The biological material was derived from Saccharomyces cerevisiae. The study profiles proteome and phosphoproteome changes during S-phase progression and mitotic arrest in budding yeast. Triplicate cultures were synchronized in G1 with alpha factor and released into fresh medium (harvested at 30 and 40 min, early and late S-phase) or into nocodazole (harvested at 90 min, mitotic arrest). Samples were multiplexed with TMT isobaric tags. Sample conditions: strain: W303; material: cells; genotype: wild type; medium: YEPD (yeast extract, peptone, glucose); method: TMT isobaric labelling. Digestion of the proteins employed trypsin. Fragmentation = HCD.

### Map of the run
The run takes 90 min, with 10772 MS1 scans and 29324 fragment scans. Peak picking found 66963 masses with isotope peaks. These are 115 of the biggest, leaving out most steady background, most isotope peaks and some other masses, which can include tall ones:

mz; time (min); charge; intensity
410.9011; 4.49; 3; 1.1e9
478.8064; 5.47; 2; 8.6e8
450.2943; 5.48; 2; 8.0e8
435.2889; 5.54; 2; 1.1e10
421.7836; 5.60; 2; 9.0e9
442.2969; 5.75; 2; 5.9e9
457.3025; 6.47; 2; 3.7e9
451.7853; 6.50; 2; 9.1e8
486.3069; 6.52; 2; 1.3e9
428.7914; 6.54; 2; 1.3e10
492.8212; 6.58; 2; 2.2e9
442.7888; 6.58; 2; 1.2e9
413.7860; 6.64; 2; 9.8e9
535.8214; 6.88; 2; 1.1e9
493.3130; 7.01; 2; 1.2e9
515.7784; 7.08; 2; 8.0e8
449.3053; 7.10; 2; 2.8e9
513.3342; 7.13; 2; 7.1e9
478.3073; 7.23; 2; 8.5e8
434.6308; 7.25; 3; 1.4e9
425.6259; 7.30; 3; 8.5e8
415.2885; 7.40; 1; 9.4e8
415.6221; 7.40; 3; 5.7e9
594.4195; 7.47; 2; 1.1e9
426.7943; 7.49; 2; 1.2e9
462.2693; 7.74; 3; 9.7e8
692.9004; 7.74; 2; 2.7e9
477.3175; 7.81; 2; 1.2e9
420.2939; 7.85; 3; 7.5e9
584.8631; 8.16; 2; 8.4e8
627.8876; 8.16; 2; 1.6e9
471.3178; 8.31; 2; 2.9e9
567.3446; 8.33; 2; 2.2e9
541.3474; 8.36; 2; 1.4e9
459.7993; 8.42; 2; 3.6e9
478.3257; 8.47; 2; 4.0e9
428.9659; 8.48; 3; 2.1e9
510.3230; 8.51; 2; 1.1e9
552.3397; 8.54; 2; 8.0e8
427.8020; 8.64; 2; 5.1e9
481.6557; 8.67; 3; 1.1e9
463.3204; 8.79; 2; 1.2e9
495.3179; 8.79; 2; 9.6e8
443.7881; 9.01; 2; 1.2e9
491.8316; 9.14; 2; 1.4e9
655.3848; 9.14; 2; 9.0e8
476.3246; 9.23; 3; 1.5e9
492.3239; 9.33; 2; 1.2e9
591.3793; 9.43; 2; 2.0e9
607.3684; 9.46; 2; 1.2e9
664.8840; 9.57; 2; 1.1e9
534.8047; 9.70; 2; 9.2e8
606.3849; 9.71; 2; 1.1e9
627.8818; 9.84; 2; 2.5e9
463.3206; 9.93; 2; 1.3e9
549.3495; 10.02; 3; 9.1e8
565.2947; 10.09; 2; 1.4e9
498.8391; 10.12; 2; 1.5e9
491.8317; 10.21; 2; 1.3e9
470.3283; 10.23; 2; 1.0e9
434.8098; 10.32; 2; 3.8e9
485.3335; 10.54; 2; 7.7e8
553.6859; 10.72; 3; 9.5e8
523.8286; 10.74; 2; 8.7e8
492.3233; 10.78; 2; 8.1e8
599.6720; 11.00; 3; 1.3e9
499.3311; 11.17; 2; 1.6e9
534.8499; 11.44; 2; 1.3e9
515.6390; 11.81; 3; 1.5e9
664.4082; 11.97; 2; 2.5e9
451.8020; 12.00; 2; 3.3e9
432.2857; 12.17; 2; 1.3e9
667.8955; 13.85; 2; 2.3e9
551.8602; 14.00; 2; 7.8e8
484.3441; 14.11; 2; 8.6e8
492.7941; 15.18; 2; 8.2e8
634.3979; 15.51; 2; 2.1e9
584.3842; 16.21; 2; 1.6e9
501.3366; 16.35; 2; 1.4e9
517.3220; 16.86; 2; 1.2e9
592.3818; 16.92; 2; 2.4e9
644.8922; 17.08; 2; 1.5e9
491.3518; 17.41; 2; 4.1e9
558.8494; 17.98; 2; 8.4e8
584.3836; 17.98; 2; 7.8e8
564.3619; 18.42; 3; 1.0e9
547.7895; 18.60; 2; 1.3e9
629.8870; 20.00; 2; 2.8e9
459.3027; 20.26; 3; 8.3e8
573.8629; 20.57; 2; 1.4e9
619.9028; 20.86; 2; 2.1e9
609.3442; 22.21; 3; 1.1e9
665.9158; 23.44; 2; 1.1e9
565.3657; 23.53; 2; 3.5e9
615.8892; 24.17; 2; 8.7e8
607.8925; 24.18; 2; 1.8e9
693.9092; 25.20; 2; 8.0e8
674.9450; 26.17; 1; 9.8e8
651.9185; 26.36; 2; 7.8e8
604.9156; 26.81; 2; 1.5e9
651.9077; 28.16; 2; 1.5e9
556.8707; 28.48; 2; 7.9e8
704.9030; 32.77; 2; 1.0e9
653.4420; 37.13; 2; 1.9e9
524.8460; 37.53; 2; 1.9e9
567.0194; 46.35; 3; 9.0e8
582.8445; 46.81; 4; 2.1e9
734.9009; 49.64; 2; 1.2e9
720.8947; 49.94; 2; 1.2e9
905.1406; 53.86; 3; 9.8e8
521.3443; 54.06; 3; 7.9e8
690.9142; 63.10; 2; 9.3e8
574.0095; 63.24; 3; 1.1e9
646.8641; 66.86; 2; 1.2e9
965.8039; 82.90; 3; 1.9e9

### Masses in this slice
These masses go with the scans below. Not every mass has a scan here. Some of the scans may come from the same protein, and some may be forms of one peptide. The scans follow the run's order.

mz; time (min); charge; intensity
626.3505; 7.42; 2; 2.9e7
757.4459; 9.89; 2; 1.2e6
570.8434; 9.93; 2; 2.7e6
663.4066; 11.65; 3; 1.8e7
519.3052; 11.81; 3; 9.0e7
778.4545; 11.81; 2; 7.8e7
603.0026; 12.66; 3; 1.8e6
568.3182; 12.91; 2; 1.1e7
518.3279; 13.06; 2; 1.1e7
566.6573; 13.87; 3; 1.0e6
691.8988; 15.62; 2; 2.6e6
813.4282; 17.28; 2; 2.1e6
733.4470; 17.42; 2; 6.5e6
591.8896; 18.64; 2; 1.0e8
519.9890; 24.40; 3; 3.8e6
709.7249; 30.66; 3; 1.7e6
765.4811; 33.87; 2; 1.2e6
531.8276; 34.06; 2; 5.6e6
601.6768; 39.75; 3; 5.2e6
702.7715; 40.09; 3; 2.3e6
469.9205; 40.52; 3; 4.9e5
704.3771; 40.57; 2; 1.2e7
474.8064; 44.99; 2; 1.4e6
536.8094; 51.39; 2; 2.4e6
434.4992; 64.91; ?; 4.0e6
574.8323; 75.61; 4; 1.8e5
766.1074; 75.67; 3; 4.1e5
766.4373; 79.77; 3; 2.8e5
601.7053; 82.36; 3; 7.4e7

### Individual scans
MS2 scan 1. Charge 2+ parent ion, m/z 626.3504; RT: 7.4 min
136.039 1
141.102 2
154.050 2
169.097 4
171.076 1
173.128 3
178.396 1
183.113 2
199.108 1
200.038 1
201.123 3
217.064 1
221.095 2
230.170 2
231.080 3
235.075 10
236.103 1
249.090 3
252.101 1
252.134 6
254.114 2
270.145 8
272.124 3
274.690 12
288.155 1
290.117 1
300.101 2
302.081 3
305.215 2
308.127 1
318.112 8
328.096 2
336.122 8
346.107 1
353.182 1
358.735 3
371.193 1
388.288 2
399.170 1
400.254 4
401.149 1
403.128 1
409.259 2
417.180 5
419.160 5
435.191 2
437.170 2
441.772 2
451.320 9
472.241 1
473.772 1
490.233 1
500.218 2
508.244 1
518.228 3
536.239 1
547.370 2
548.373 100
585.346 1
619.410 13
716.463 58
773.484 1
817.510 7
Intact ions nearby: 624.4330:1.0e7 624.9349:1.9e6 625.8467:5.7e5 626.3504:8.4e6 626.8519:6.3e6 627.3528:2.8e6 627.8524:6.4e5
Shortlist:
1. VTSM[+15.9949]TPAPK[+304.2071] (confidence 0.99)
Annotation: 548.373 [y2+] | 716.463 [y4+] | 619.410 [y3+] | 235.075 [int SM[+15.9949]] | 451.320 [y1+] | 270.145 [b3-H2O+] | 336.122 [int TSM[+15.9949]] | 318.112 [int TSM[+15.9949]-H2O] | 817.510 [y5+] | 417.180 [b4-H2O+] | 400.254 [y5-H2O++] | 169.097 [int PA] | 249.090 [int M[+15.9949]T] | 201.123 [b2+] | 358.735 [y4++] | 231.080 [int M[+15.9949]T-H2O] | 518.228 [b5-H2O+] | 173.128 [a2+] | 183.113 [b2-H2O+] | 141.102 [int PA-CO] | 437.170 [int TSM[+15.9949]T] | 409.259 [y5++] | 435.191 [b4+] | 305.215 [cleaved tag] | 221.095 [int M[+15.9949]T-CO] | 217.064 [int SM[+15.9949]-H2O] | 472.241 [b5-CH4SO+] | 288.155 [b3+] | 508.244 [a5+] | 473.772 [y6-H2O++] | 199.108 [int TP] | 536.239 [b5+] | 371.193 [b4-CH4SO+]

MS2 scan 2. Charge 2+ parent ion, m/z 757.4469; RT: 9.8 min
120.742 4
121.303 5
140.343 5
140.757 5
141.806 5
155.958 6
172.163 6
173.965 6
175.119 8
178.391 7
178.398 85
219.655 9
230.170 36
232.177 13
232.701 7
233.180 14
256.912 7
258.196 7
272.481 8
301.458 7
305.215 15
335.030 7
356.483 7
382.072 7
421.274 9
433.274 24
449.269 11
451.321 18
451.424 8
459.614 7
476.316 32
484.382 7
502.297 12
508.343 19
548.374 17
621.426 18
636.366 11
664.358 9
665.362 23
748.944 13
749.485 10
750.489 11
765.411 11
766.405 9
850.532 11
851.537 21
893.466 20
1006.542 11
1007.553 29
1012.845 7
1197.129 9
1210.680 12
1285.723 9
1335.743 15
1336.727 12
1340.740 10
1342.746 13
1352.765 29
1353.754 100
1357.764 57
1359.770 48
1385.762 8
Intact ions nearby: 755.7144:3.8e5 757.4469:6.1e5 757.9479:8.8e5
Shortlist:
1. [+304.2071]-GSSQTQLGK[+304.2071] (confidence 0.99)
Annotation: 893.466 [b6+] | 508.343 [y2+] | 621.426 [y3+] | 451.321 [y1+] | 305.215 [cleaved tag] | 636.366 [a4+] | 449.269 [b2+] | 850.532 [y5+] | 765.411 [b5+] | 1006.542 [b7+] | 749.485 [y4+] | 421.274 [a2+] | 664.358 [b4+]

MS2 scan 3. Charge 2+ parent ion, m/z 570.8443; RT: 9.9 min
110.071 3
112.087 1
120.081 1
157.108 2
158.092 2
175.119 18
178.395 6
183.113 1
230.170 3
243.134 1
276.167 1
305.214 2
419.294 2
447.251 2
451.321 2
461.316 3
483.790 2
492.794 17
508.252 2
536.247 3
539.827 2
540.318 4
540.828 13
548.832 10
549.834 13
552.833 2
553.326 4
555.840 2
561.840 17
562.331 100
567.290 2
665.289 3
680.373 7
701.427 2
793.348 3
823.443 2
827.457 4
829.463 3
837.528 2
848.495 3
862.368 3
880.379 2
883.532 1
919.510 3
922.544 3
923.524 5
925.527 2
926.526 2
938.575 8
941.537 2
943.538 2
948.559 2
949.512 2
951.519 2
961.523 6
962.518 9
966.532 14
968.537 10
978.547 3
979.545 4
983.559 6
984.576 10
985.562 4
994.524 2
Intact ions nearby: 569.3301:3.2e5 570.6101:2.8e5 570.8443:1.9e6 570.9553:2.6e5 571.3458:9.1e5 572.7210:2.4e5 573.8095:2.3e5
Shortlist:
1. [+304.2071]-RLGSFTR (confidence 0.90)
Annotation: 562.331 [precursor-NH3++] | 175.119 [y1+] | 561.840 [precursor-H2O++] | 680.373 [y6+] | 461.316 [b1+] | 848.495 [b5-NH3+] | 483.790 [b6++] | 701.427 [b4-NH3+] | 567.290 [y5+] | 305.214 [cleaved tag] | 157.108 [y1-H2O+] | 948.559 [b6-H2O+] | 158.092 [y1-NH3+] | 120.081 [imm F] | 276.167 [y2+] | 112.087 [imm R-NH3]

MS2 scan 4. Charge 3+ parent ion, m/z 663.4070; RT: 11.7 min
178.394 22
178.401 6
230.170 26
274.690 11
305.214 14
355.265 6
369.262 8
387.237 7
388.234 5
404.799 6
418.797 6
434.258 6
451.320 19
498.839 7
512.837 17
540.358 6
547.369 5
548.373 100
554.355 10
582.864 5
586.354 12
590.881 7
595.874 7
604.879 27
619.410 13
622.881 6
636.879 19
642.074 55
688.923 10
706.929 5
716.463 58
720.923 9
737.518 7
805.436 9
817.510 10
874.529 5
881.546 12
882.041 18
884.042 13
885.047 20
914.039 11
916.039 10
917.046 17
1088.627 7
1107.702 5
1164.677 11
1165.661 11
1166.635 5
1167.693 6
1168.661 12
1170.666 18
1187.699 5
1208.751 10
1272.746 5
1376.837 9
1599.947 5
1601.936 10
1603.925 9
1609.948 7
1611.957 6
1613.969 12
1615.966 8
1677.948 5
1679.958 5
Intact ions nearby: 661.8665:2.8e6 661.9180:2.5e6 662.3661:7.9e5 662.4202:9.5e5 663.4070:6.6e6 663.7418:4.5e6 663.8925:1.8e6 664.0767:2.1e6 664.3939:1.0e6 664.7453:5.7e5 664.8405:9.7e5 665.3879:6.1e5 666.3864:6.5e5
Against scan 1, this peptide measures about 736.51 Da heavier. Shared peaks include scan 1's y1+, y2+, y3+, y4+ and y5+. Shifted by that mass: that scan's b5+ to 1272.746 (b6+ here).
Shortlist:
1. [+304.2071]-K[+304.2071]VTSM[+15.9949]TPAPK[+304.2071] (confidence 0.99)
Annotation: 548.373 [y2+] | 716.463 [y4+] | 642.074 [precursor-CH4SO+++] | 451.320 [y1+] | 636.879 [b6++] | 512.837 [b4++] | 305.214 [cleaved tag] | 619.410 [y3+] | 586.354 [b5++] | 274.690 [y2++] | 817.510 [y5+] | 1208.751 [b6-CH4SO+] | 720.923 [b8++] | 1376.837 [b8-CH4SO+] | 369.262 [b1++] | 1088.627 [y8-CH4SO+] | 737.518 [b1+] | 418.797 [b2++] | 1187.699 [y9-CH4SO+] | 1107.702 [b5-CH4SO+] | 1272.746 [b6+]

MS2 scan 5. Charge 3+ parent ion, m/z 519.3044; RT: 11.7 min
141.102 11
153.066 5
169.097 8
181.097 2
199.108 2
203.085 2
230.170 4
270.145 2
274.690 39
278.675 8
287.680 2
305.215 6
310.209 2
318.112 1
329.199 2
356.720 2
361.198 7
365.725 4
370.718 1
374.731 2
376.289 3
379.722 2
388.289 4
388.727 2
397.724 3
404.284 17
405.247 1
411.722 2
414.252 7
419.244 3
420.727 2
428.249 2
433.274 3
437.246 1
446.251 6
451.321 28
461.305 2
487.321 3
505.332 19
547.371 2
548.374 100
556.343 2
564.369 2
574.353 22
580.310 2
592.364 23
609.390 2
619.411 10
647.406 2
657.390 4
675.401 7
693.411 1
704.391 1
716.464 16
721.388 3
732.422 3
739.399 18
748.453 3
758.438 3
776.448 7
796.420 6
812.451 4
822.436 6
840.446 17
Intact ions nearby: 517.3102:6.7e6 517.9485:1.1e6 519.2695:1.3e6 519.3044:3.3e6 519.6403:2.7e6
Relative to scan 1, the neutral mass is about 304.21 Da heavier. Recurring here: that scan's y1+, y2+, y3+ and y4+. Moved by the same mass: scan 1's b2+ to 505.332, b3+ to 592.364, b4+ to 739.399, b5+ to 840.446.
Shortlist:
1. [+304.2071]-VTSM[+15.9949]TPAPK[+304.2071] (confidence 0.99)
Annotation: 548.374 [y2+] | 274.690 [y2++] | 451.321 [y1+] | 592.364 [b3+] | 574.353 [b3-H2O+] | 505.332 [b2+] | 739.399 [b4+] | 404.284 [b1+] | 840.446 [b5+] | 716.464 [y4+] | 141.102 [int PA-CO] | 619.411 [y3+] | 169.097 [int PA] | 675.401 [b4-CH4SO+] | 776.448 [b5-CH4SO+] | 822.436 [b5-H2O+] | 305.215 [cleaved tag] | 812.451 [a5+] | 376.289 [a1+] | 721.388 [b4-H2O+] | 487.321 [b2-H2O+] | 564.369 [a3+] | 181.097 [int TP-H2O] | 310.209 [y3++] | 199.108 [int TP] | 270.145 [int TPA]

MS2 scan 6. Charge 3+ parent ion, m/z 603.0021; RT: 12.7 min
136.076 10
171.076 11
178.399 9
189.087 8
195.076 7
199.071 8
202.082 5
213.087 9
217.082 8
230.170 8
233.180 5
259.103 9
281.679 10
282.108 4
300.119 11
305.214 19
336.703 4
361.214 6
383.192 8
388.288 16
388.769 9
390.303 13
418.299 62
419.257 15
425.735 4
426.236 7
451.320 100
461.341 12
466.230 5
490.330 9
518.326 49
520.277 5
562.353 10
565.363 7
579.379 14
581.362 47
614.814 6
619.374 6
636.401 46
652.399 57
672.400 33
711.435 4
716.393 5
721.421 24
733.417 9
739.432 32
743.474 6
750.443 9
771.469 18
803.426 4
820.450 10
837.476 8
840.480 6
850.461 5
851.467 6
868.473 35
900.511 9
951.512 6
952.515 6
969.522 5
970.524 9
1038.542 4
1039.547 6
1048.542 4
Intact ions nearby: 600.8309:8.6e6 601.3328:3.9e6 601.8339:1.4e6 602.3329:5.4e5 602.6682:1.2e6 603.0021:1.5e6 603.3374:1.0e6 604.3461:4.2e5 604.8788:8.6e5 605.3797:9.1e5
Shortlist:
1. [+304.2071]-LYASETSNGQK[+304.2071] at M+1 (confidence 0.99)
Annotation: 451.320 [y1+] | 418.299 [b1+] | 652.399 [b3+] | 581.362 [b2+] | 636.401 [y3+] | 868.473 [b5+] | 739.432 [b4+] | 721.421 [b4-H2O+] | 305.214 [cleaved tag] | 579.379 [y2+] | 390.303 [a1+] | 171.076 [int TS-H2O] | 820.450 [y5-NH3+] | 136.076 [imm Y] | 281.679 [y2-NH3++] | 562.353 [y2-NH3+] | 259.103 [int SNG] | 750.443 [y4+] | 733.417 [y4-NH3+] | 970.524 [b6+ 13C] | 217.082 [int SE] | 189.087 [int TS] | 199.071 [int SE-H2O] | 837.476 [y5+] | 619.374 [y3-NH3+] | 952.515 [b6-H2O+ 13C] | 951.512 [b6-H2O+] | 1039.547 [b7-H2O+ 13C] | 851.467 [b5-H2O+ 13C] | 840.480 [a5+] | 969.522 [b6+] | 850.461 [b5-H2O+] | 202.082 [int SN] | 1038.542 [b7-H2O+] | 711.435 [a4+]

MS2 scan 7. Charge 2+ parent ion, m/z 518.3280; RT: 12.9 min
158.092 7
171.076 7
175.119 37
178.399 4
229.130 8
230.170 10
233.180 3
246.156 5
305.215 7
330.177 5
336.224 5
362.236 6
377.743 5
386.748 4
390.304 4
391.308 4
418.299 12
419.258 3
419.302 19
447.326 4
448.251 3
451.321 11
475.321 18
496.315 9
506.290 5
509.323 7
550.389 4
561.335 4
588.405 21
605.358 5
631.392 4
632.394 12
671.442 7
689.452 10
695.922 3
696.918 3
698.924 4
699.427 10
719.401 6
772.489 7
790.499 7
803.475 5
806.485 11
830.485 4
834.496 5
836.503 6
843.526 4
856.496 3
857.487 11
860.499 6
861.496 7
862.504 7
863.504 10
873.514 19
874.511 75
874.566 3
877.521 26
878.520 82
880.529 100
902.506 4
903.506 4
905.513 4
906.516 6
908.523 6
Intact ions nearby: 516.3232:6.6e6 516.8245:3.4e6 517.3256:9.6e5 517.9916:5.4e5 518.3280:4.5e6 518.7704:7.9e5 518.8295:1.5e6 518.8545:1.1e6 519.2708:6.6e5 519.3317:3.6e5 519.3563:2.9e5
Shortlist:
1. [+304.2071]-GILTTAR (confidence 0.99)
Annotation: 175.119 [y1+] | 588.405 [b3+] | 475.321 [b2+] | 689.452 [b4+] | 229.130 [y2-NH3+] | 158.092 [y1-NH3+] | 772.489 [b5-H2O+] | 305.215 [cleaved tag] | 509.323 [precursor-H2O++] | 790.499 [b5+] | 671.442 [b4-H2O+] | 362.236 [b1+] | 330.177 [y3-NH3+] | 246.156 [y2+] | 447.326 [a2+] | 561.335 [y5+] | 843.526 [b6-H2O+] | 448.251 [y4+]

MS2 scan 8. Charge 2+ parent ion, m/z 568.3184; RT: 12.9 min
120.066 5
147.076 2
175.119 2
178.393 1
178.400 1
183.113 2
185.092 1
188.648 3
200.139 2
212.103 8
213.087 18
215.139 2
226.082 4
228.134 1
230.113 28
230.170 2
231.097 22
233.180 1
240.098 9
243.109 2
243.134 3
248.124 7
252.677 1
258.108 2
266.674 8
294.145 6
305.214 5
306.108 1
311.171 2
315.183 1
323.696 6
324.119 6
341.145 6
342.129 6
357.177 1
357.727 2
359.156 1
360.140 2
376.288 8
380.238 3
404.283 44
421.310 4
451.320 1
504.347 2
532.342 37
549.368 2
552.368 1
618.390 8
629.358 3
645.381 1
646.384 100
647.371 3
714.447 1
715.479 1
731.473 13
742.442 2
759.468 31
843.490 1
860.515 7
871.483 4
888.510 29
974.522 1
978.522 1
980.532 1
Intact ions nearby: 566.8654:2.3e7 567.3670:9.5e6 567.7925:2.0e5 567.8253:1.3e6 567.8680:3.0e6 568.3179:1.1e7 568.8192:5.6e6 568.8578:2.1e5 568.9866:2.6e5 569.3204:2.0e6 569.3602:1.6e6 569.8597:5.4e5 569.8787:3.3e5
Shortlist:
1. [+304.2071]-VQNLEQT (confidence 0.99)
Annotation: 646.384 [b3+] | 404.283 [b1+] | 532.342 [b2+] | 759.468 [b4+] | 888.510 [b5+] | 230.113 [y2-H2O+] | 231.097 [y2-NH3+] | 731.473 [a4+] | 240.098 [int EQ-H2O] | 618.390 [a3+] | 376.288 [a1+] | 248.124 [y2+] | 860.515 [a5+] | 305.214 [cleaved tag] | 120.066 [y1+] | 871.483 [b5-NH3+] | 243.134 [int LE] | 629.358 [b3-NH3+] | 200.139 [int NL-CO] | 258.108 [int EQ] | 360.140 [y3-NH3+] | 243.109 [int QN] | 504.347 [a2+] | 215.139 [int LE-CO] | 742.442 [b4-NH3+] | 228.134 [int NL] | 357.177 [int NLE] | 359.156 [y3-H2O+]

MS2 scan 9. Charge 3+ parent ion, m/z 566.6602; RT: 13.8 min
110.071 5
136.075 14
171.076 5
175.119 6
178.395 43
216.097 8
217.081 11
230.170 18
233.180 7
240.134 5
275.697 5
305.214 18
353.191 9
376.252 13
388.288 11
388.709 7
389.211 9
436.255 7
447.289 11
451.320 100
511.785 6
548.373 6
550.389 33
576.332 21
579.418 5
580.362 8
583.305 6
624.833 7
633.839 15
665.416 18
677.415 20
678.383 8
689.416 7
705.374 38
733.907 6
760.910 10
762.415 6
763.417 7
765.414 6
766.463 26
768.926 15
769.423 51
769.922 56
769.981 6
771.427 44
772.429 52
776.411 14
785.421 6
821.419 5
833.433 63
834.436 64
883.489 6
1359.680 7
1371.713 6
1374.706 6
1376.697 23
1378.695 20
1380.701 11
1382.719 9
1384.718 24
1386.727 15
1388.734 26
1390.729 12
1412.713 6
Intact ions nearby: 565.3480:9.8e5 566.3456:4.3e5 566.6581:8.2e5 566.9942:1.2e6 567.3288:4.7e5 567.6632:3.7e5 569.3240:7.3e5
Shortlist:
1. [+304.2071]-AAEEAGVTDVK[+304.2071] (confidence 0.99)
Annotation: 451.320 [y1+] | 834.436 [b6+ 13C] | 833.433 [b6+] | 705.374 [b4+] | 550.389 [y2+] | 766.463 [y4+] | 576.332 [b3+] | 665.416 [y3+] | 305.214 [cleaved tag] | 776.411 [b5+] | 376.252 [b1+] | 447.289 [b2+] | 275.697 [y2++]

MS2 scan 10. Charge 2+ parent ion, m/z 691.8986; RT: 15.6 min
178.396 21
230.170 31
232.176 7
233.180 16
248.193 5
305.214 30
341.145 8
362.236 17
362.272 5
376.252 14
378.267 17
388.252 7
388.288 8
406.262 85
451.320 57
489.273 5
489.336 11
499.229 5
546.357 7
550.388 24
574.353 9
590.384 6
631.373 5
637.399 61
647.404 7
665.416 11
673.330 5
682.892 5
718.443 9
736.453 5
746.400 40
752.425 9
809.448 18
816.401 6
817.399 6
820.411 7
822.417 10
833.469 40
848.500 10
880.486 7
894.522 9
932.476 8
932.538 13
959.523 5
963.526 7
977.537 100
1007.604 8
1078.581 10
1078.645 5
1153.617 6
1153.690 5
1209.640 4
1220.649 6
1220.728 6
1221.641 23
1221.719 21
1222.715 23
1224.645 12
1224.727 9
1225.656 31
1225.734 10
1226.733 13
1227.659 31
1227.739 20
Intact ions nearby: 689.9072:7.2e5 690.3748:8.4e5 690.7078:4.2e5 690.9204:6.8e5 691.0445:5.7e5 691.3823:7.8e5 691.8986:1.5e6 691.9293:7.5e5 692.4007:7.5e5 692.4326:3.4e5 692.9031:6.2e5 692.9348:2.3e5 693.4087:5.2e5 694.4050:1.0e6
Shortlist:
1. [+304.2071]-TPAGDWK[+304.2071] (confidence 0.99)
Annotation: 977.537 [y6+] | 406.262 [b1+] | 637.399 [y2+] | 451.320 [y1+] | 746.400 [b5+] | 305.214 [cleaved tag] | 809.448 [y4+] | 378.267 [a1+] | 752.425 [y3+] | 574.353 [b3+] | 341.145 [int PAGD] | 932.476 [b6+] | 880.486 [y5+] | 546.357 [a3+] | 631.373 [b4+] | 682.892 [precursor-H2O++] | 959.523 [y6-H2O+] | 489.273 [y6++]

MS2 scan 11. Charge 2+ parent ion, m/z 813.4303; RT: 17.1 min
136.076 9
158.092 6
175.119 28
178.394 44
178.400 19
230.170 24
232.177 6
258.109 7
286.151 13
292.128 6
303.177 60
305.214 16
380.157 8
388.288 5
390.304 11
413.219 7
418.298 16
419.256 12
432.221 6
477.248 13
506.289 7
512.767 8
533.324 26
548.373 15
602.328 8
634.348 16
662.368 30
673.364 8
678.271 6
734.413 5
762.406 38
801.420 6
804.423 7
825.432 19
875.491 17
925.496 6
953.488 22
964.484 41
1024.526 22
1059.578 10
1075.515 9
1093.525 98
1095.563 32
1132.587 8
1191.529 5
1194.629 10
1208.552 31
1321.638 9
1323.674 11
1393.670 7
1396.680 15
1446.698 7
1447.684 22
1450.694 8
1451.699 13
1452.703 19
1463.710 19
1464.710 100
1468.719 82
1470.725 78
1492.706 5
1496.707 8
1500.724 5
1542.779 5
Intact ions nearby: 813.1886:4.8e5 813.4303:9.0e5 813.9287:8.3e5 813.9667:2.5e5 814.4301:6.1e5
Shortlist:
1. [+304.2071]-LDEYQAAVEQR (confidence 0.99)
Annotation: 1093.525 [y9+] | 303.177 [y2+] | 964.484 [y8+] | 1095.563 [b7+] | 1208.552 [y10+] | 662.368 [b3+] | 175.119 [y1+] | 533.324 [b2+] | 1024.526 [b6+] | 953.488 [b5+] | 825.432 [b4+] | 418.298 [b1+] | 305.214 [cleaved tag] | 286.151 [y2-NH3+] | 390.304 [a1+] | 1323.674 [b9+] | 1194.629 [b8+] | 1075.515 [y9-H2O+] | 136.076 [imm Y] | 602.328 [y5+] | 673.364 [y6+] | 804.423 [precursor-H2O++] | 258.109 [int EQ] | 158.092 [y1-NH3+] | 925.496 [a5+] | 292.128 [int YQ] | 432.221 [y3+] | 801.420 [y7+] | 1191.529 [y10-NH3+]

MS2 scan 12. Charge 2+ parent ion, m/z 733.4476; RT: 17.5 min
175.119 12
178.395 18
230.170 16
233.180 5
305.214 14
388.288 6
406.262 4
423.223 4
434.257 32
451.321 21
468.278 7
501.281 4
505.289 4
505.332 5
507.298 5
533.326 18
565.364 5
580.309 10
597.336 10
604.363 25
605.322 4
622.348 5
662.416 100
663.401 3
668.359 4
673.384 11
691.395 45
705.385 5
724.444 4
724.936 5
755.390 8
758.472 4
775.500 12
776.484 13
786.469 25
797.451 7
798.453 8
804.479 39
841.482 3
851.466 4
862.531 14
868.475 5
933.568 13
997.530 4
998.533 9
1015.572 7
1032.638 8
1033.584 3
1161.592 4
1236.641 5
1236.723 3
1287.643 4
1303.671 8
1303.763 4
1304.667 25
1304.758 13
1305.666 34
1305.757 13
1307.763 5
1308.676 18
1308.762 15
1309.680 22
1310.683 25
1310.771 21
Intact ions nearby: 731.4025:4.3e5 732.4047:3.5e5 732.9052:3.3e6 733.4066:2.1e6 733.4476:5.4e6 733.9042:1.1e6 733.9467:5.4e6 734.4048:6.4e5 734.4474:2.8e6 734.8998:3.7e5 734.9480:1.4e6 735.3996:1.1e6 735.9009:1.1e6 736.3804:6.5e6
Shortlist:
1. [+304.2071]-EVASLPNK[+304.2071] (confidence 0.99)
Annotation: 662.416 [y3+] | 691.395 [b4+] | 804.479 [b5+] | 434.257 [b1+] | 786.469 [b5-H2O+] | 604.363 [b3+] | 451.321 [y1+] | 533.326 [b2+] | 862.531 [y5+] | 305.214 [cleaved tag] | 776.484 [a5+] | 933.568 [y6+] | 775.500 [y4+] | 673.384 [b4-H2O+] | 1032.638 [y7+] | 1015.572 [b7+] | 505.332 [a2+] | 724.936 [precursor-NH3++] | 565.364 [y2+] | 758.472 [y4-NH3+] | 406.262 [a1+] | 724.444 [precursor-H2O++] | 663.401 [a4+]
Further peaks fit a co-eluting peptide: [+304.2071]-YAESLPPVER/2 at m/z 732.91, with 175.119 [y1+] | 597.336 [y5+] | 668.359 [b3+] | 755.390 [b4+] | 797.451 [y7+] | 868.475 [b5+] | 997.530 [y9+]

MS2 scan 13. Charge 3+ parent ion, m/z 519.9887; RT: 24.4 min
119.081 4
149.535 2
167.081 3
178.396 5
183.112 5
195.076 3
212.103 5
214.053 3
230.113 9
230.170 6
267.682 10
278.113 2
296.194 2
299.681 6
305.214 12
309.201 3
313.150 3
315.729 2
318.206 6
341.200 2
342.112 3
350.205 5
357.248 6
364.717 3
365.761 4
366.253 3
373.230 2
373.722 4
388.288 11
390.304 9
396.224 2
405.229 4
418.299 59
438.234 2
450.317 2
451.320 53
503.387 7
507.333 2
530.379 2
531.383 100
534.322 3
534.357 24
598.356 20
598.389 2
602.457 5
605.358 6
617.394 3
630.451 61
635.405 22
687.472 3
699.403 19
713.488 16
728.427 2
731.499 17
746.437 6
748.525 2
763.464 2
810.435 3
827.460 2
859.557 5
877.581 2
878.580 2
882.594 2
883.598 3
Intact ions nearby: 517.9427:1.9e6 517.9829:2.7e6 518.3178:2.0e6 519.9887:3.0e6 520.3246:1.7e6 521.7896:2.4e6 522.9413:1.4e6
Shortlist:
1. [+304.2071]-LIVTQTM[+15.9949]K[+304.2071] (confidence 0.99)
Annotation: 531.383 [b2+] | 630.451 [b3+] | 418.299 [b1+] | 451.320 [y1+] | 534.357 [y2-CH4SO+] | 635.405 [y3-CH4SO+] | 598.356 [y2+] | 699.403 [y3+] | 731.499 [b4+] | 713.488 [b4-H2O+] | 305.214 [cleaved tag] | 267.682 [y2-CH4SO++] | 230.113 [int TQ] | 390.304 [a1+] | 503.387 [a2+] | 318.206 [y3-CH4SO++] | 299.681 [y2++] | 350.205 [y3++] | 212.103 [int TQ-H2O] | 602.457 [a3+] | 859.557 [b5+] | 405.229 [y4-H2O++] | 810.435 [y4-NH3+] | 341.200 [y3-H2O++] | 763.464 [y4-CH4SO+] | 827.460 [y4+]

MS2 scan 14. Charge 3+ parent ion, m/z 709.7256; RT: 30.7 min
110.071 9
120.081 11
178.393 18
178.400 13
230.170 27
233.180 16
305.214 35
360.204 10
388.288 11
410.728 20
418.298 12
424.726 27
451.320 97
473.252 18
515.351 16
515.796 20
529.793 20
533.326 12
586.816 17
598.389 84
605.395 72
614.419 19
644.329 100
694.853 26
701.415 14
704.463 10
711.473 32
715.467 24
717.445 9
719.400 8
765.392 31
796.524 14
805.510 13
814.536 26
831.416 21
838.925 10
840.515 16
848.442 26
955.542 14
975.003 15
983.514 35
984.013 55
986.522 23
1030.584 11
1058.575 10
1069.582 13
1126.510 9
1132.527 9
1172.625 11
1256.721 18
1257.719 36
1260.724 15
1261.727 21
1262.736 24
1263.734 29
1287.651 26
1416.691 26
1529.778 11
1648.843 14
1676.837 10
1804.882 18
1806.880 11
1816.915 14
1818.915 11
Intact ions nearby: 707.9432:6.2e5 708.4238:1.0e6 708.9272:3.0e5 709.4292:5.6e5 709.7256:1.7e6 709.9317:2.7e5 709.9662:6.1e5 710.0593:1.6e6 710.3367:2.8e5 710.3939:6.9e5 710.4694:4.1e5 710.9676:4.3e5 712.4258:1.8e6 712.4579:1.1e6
Shortlist:
1. [+304.2071]-REEEPLNDELFK[+304.2071] (confidence 0.99)
Annotation: 644.329 [b8++] | 451.320 [y1+] | 598.389 [y2+] | 305.214 [cleaved tag] | 711.473 [y3+] | 765.392 [b10++] | 424.726 [b4++] | 848.442 [b4+] | 1287.651 [b8+] | 1416.691 [b9+] | 831.416 [b4-NH3+] | 529.793 [b6++] | 473.252 [b5++] | 586.816 [b7++] | 840.515 [y4+] | 955.542 [y5+] | 1648.843 [y11-H2O+] | 1069.582 [y6+] | 120.081 [imm F] | 1172.625 [b7+] | 1030.584 [a6+] | 1529.778 [b10+] | 1058.575 [b6+] | 838.925 [b11++] | 1676.837 [b11+] | 360.204 [b3++] | 719.400 [b3+]

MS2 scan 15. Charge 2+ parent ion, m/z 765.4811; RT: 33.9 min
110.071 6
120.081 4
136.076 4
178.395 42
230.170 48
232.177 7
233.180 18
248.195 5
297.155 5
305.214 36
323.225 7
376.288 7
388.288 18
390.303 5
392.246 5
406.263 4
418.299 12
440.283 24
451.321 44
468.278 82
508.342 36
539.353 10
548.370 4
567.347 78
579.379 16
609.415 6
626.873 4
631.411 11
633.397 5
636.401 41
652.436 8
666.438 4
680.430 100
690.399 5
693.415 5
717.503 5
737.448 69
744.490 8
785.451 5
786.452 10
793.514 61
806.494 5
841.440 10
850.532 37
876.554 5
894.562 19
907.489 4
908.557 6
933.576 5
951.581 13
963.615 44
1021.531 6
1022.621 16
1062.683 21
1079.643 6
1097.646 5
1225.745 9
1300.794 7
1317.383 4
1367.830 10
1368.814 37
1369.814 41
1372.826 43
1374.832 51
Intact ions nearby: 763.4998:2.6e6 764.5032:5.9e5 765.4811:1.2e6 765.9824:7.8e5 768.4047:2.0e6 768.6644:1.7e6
Shortlist:
1. [+304.2071]-YVLITGAGK[+304.2071] (confidence 0.99)
Annotation: 680.430 [b3+] | 468.278 [b1+] | 567.347 [b2+] | 737.448 [y5+] | 793.514 [b4+] | 451.321 [y1+] | 963.615 [y7+] | 636.401 [y4+] | 850.532 [y6+] | 305.214 [cleaved tag] | 508.342 [y2+] | 440.283 [a1+] | 1062.683 [y8+] | 894.562 [b5+] | 1022.621 [b7+] | 579.379 [y3+] | 951.581 [b6+] | 539.353 [a2+] | 652.436 [a3+] | 1079.643 [b8+] | 933.576 [b6-H2O+] | 876.554 [b5-H2O+] | 136.076 [imm Y]

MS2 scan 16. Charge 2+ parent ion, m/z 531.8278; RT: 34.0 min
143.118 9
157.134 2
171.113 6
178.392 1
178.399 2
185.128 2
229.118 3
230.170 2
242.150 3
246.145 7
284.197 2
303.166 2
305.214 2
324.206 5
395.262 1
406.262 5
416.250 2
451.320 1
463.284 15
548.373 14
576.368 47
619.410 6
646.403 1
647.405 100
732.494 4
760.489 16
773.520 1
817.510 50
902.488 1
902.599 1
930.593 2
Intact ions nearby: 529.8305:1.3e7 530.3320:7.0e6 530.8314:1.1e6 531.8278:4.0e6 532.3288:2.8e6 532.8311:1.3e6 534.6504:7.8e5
Shortlist:
1. [+304.2071]-TGIAIGLN (confidence 0.99)
Annotation: 647.405 [b4+] | 817.510 [b6+] | 576.368 [b3+] | 760.489 [b5+] | 463.284 [b2+] | 548.373 [a3+] | 143.118 [int GI-CO] | 246.145 [y2+] | 171.113 [int GI] | 619.410 [a4+] | 406.262 [b1+] | 732.494 [a5+] | 229.118 [y2-NH3+] | 242.150 [int GIA] | 303.166 [y3+] | 305.214 [cleaved tag] | 157.134 [int IA-CO] | 185.128 [int IA] | 416.250 [y4+] | 930.593 [b7+] | 284.197 [int IGL] | 902.599 [a7+]

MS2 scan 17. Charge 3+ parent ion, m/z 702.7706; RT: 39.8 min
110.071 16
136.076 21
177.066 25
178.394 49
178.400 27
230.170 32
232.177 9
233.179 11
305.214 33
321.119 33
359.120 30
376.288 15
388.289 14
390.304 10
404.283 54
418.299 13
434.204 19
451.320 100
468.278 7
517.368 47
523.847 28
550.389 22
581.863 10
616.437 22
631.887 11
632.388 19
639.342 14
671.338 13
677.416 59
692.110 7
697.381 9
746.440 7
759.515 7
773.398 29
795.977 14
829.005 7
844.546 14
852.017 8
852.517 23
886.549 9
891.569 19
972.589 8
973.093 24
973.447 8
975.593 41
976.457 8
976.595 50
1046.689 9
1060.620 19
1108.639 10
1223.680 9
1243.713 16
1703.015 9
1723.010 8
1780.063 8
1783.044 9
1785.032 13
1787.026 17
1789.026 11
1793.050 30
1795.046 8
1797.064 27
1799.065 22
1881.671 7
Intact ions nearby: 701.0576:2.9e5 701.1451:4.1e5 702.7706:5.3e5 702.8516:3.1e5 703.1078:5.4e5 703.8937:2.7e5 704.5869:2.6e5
Shortlist:
1. [+304.2071]-VLVLDTDYK[+304.2071]K[+304.2071] (confidence 0.99)
Annotation: 451.320 [y1+] | 404.283 [b1+] | 517.368 [b2+] | 305.214 [cleaved tag] | 523.847 [y3++] | 616.437 [b3+] | 136.076 [imm Y] | 1060.620 [b7+] | 376.288 [a1+] | 844.546 [b5+] | 631.887 [y5++] | 1223.680 [b8+] | 1046.689 [y3+] | 1703.015 [y9+] | 852.017 [y9++]

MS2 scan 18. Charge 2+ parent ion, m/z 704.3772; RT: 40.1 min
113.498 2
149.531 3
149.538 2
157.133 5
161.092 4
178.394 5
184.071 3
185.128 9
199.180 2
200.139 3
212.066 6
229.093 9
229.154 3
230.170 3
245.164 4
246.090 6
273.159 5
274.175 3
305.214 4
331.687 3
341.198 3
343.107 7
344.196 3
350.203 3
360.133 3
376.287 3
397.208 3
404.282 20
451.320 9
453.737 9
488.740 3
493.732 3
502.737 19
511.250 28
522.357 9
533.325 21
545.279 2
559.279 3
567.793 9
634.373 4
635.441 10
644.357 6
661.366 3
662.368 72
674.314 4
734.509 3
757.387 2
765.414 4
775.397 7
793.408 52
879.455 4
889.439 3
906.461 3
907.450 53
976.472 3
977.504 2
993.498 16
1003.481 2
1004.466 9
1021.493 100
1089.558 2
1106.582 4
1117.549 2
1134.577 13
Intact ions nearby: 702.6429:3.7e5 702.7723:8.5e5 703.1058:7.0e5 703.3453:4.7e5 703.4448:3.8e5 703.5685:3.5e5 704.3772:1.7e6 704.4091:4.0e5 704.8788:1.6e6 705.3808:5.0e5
Shortlist:
1. [+304.2071]-VEEMNNIIAA (confidence 0.99)
Annotation: 1021.493 [b6+] | 662.368 [b3+] | 907.450 [b5+] | 793.408 [b4+] | 533.325 [b2+] | 404.282 [b1+] | 993.498 [a6+] | 1134.577 [b7+] | 185.128 [int IA] | 229.093 [int NN] | 1004.466 [y9+] | 775.397 [b4-H2O+] | 246.090 [int MN] | 644.357 [b3-H2O+] | 157.133 [int IA-CO] | 305.214 [cleaved tag] | 765.414 [a4+] | 161.092 [y2+] | 1106.582 [a7+] | 634.373 [a3+] | 879.455 [a5+] | 376.287 [a1+] | 889.439 [b5-H2O+] | 360.133 [int MNN] | 274.175 [y3+] | 1003.481 [b6-H2O+] | 1117.549 [b7-NH3+]

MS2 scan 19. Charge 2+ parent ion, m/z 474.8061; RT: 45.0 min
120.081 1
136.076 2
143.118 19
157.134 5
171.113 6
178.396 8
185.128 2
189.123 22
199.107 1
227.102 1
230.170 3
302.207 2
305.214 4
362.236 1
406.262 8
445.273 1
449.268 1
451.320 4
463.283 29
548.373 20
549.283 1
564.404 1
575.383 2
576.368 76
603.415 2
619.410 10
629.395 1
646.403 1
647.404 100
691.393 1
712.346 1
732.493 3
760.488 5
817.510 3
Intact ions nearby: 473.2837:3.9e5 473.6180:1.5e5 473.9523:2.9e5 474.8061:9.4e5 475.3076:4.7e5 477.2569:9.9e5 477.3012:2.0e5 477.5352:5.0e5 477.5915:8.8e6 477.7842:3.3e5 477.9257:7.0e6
Compared with scan 16, this peptide measures about 114.04 Da lighter. Shared peaks include that scan's b1+, b2+, b3+, b4+, b5+ and b6+. Shifted by that mass: scan 16's y3+ to 189.123 (y2+ here), y4+ to 302.207 (y3+ here).
Shortlist:
1. [+304.2071]-TGIAIGL (confidence 0.98)
Annotation: 647.404 [b4+] | 576.368 [b3+] | 463.283 [b2+] | 189.123 [y2+] | 548.373 [a3+] | 619.410 [a4+] | 406.262 [b1+] | 171.113 [y2-H2O+] | 760.488 [b5+] | 157.134 [int IA-CO] | 305.214 [cleaved tag] | 817.510 [b6+] | 732.493 [a5+] | 302.207 [y3+] | 185.128 [int IA] | 445.273 [b2-H2O+] | 629.395 [b4-H2O+]

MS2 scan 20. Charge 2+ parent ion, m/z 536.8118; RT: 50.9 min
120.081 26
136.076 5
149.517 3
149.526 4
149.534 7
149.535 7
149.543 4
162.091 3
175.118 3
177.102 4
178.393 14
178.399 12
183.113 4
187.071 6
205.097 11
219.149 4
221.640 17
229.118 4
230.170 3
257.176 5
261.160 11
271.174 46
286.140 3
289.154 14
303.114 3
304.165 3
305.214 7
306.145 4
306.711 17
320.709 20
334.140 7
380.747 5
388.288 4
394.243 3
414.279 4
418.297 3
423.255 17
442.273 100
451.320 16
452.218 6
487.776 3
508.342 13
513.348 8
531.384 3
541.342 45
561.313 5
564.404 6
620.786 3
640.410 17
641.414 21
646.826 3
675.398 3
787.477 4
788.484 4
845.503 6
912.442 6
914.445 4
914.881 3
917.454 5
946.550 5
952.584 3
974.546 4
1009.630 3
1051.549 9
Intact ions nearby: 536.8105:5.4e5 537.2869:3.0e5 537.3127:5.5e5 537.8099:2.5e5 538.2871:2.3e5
Shortlist: unidentified

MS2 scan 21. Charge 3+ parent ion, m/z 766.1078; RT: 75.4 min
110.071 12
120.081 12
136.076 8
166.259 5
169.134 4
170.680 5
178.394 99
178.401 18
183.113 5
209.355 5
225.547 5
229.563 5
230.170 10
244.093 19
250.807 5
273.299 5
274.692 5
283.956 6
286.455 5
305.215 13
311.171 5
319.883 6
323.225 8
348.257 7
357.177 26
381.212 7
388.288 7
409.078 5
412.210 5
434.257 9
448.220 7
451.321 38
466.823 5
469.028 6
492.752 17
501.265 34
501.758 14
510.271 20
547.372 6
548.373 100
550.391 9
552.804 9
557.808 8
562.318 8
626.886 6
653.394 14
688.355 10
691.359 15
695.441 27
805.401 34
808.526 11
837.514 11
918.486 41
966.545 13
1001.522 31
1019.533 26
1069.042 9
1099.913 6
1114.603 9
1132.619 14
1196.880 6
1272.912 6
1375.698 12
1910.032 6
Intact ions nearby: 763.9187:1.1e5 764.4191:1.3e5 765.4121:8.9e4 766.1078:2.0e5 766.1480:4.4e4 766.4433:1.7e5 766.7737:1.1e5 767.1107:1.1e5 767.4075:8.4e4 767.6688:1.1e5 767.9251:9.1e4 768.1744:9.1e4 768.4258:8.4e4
Shortlist:
1. [+304.2071]-EQENITIQDLLFPK[+304.2071] (confidence 0.99)
Annotation: 548.373 [y2+] | 918.486 [b5+] | 451.321 [y1+] | 805.401 [b4+] | 1001.522 [b6-H2O+] | 695.441 [y3+] | 1019.533 [b6+] | 357.177 [int ENI] | 244.093 [int EN] | 691.359 [b3+] | 1132.619 [b7+] | 305.215 [cleaved tag] | 120.081 [imm F] | 1375.698 [b9+] | 808.526 [y4+] | 1114.603 [b7-H2O+] | 434.257 [b1+] | 562.318 [b2+] | 274.692 [y2++]

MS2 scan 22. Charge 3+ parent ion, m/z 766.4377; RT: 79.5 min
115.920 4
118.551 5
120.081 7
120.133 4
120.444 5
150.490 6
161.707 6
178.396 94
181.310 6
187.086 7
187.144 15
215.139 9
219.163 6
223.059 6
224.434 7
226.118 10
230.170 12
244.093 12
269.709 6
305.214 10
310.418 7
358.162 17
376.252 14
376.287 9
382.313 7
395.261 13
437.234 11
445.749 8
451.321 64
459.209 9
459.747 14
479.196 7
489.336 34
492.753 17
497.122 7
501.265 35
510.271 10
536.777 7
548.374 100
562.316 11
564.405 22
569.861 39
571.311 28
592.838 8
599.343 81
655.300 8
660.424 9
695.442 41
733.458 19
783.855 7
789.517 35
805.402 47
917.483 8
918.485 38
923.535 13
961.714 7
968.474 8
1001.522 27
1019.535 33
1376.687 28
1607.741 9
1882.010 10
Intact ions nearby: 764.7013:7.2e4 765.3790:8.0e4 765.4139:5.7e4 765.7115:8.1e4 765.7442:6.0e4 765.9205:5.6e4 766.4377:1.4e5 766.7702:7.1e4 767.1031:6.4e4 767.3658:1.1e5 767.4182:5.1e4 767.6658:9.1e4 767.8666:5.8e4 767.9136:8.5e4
Against scan 21, this peptide measures about 0.99 Da heavier. The peaks in common include scan 21's b2+, b4+, b5+, b6+, y1+, y2+ and y3+. Moved by the same mass: scan 21's b9+ to 1376.687.
Shortlist:
1. [+304.2071]-EQENITIQ[+0.9840]DLLFPK[+304.2071] (confidence 0.70)
2. [+304.2071]-EQENITIQDLLFPK[+304.2071] at M+1 (confidence 0.20)
Either deamidation, or the instrument picked a heavier isotope.
Annotation (top candidate): 548.374 [y2+] | 451.321 [y1+] | 805.402 [b4+] | 695.442 [y3+] | 918.485 [b5+] | 1019.535 [b6+] | 1376.687 [b9+] | 1001.522 [b6-H2O+] | 358.162 [int IQ[+0.9840]D] | 562.316 [b2+] | 305.214 [cleaved tag] | 459.209 [int TIQ[+0.9840]D] | 120.081 [imm F]

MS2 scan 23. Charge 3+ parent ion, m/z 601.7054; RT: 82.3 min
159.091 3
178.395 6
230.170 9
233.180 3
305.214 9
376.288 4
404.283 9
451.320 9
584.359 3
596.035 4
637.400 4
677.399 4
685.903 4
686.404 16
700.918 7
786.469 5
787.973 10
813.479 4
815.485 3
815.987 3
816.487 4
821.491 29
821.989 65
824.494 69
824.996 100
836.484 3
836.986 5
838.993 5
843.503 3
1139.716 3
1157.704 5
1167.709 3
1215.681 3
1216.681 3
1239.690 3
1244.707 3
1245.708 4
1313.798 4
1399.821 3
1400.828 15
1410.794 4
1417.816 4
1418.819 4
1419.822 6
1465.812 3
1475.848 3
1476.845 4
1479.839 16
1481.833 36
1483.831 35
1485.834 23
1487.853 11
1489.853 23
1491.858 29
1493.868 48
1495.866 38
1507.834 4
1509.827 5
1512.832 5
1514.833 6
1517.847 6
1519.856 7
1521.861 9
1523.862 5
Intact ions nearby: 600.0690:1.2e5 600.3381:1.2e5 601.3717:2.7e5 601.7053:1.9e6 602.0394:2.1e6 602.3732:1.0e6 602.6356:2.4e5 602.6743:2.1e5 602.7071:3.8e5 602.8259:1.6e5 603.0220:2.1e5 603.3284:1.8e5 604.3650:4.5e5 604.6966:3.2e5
Shortlist: none found

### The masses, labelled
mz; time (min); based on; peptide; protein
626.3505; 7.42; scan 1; VTSM[+15.9949]TPAPK[+304.2071]; RPL36A
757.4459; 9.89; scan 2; [+304.2071]-GSSQTQLGK[+304.2071]; RNQ1
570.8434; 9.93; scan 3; [+304.2071]-RLGSFTR; RPL36A (or a close relative)
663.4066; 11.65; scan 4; [+304.2071]-K[+304.2071]VTSM[+15.9949]TPAPK[+304.2071]; RPL36A
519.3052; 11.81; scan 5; [+304.2071]-VTSM[+15.9949]TPAPK[+304.2071]; RPL36A
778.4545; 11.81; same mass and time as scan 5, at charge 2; [+304.2071]-VTSM[+15.9949]TPAPK[+304.2071]; RPL36A
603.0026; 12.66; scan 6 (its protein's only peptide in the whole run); [+304.2071]-LYASETSNGQK[+304.2071] at M+1; UBC1 (rests on one peptide)
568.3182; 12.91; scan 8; [+304.2071]-VQNLEQT; DPB4
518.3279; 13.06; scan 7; [+304.2071]-GILTTAR; FAS2
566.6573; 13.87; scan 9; [+304.2071]-AAEEAGVTDVK[+304.2071]; FAS2
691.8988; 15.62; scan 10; [+304.2071]-TPAGDWK[+304.2071]; FAS2
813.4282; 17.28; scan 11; [+304.2071]-LDEYQAAVEQR; DPB4
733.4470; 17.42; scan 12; [+304.2071]-EVASLPNK[+304.2071]; FAS2
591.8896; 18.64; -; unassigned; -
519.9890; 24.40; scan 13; [+304.2071]-LIVTQTM[+15.9949]K[+304.2071]; LGB of Bos taurus, a contaminant
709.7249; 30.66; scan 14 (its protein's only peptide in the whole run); [+304.2071]-REEEPLNDELFK[+304.2071]; LAA2 (rests on one peptide)
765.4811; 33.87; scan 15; [+304.2071]-YVLITGAGK[+304.2071]; FAS2
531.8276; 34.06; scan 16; [+304.2071]-TGIAIGLN; RPL36A (or a close relative)
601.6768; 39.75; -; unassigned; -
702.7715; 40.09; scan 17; [+304.2071]-VLVLDTDYK[+304.2071]K[+304.2071]; LGB of Bos taurus, a contaminant
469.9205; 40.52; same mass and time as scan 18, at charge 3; [+304.2071]-VEEMNNIIAA; RPL36A (or a close relative)
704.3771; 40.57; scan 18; [+304.2071]-VEEMNNIIAA; RPL36A (or a close relative)
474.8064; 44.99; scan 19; [+304.2071]-TGIAIGL; RPL36A (or a close relative)
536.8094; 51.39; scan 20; unassigned; -
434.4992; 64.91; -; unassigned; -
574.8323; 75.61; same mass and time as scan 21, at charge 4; [+304.2071]-EQENITIQDLLFPK[+304.2071]; DPB4
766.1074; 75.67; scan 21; [+304.2071]-EQENITIQDLLFPK[+304.2071]; DPB4
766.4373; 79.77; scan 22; [+304.2071]-EQENITIQ[+0.9840]DLLFPK[+304.2071] (uncertain); DPB4
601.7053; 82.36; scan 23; unassigned; -

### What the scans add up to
- Scans 1, 3, 4, 5, 16, 18 and 19: 6 peptides of Large ribosomal subunit protein eL36A (RPL36A, P05745). These scans cover residues 5-12, 16-25, 76-82 and 87-96 of its 100 residues. 4 of the peptides could also come from a close relative.
- Scans 7, 9, 10, 12 and 15: 5 peptides of Fatty acid synthase subunit alpha (FAS2, P19097). These scans cover residues 612-619, 644-650, 677-685, 1424-1430 and 1858-1868 of its 1887 residues.
- Scans 8, 11, 21 and 22: 3 peptides of DNA polymerase epsilon subunit D (DPB4, Q04603). These scans cover residues 22-35, 115-125 and 190-196 of its 196 residues.
- Scans 13 and 17: 2 peptides of Beta-lactoglobulin (LGB, P02754, Bos taurus), a common contaminant. These scans cover residues 17-24 and 108-117 of its 178 residues.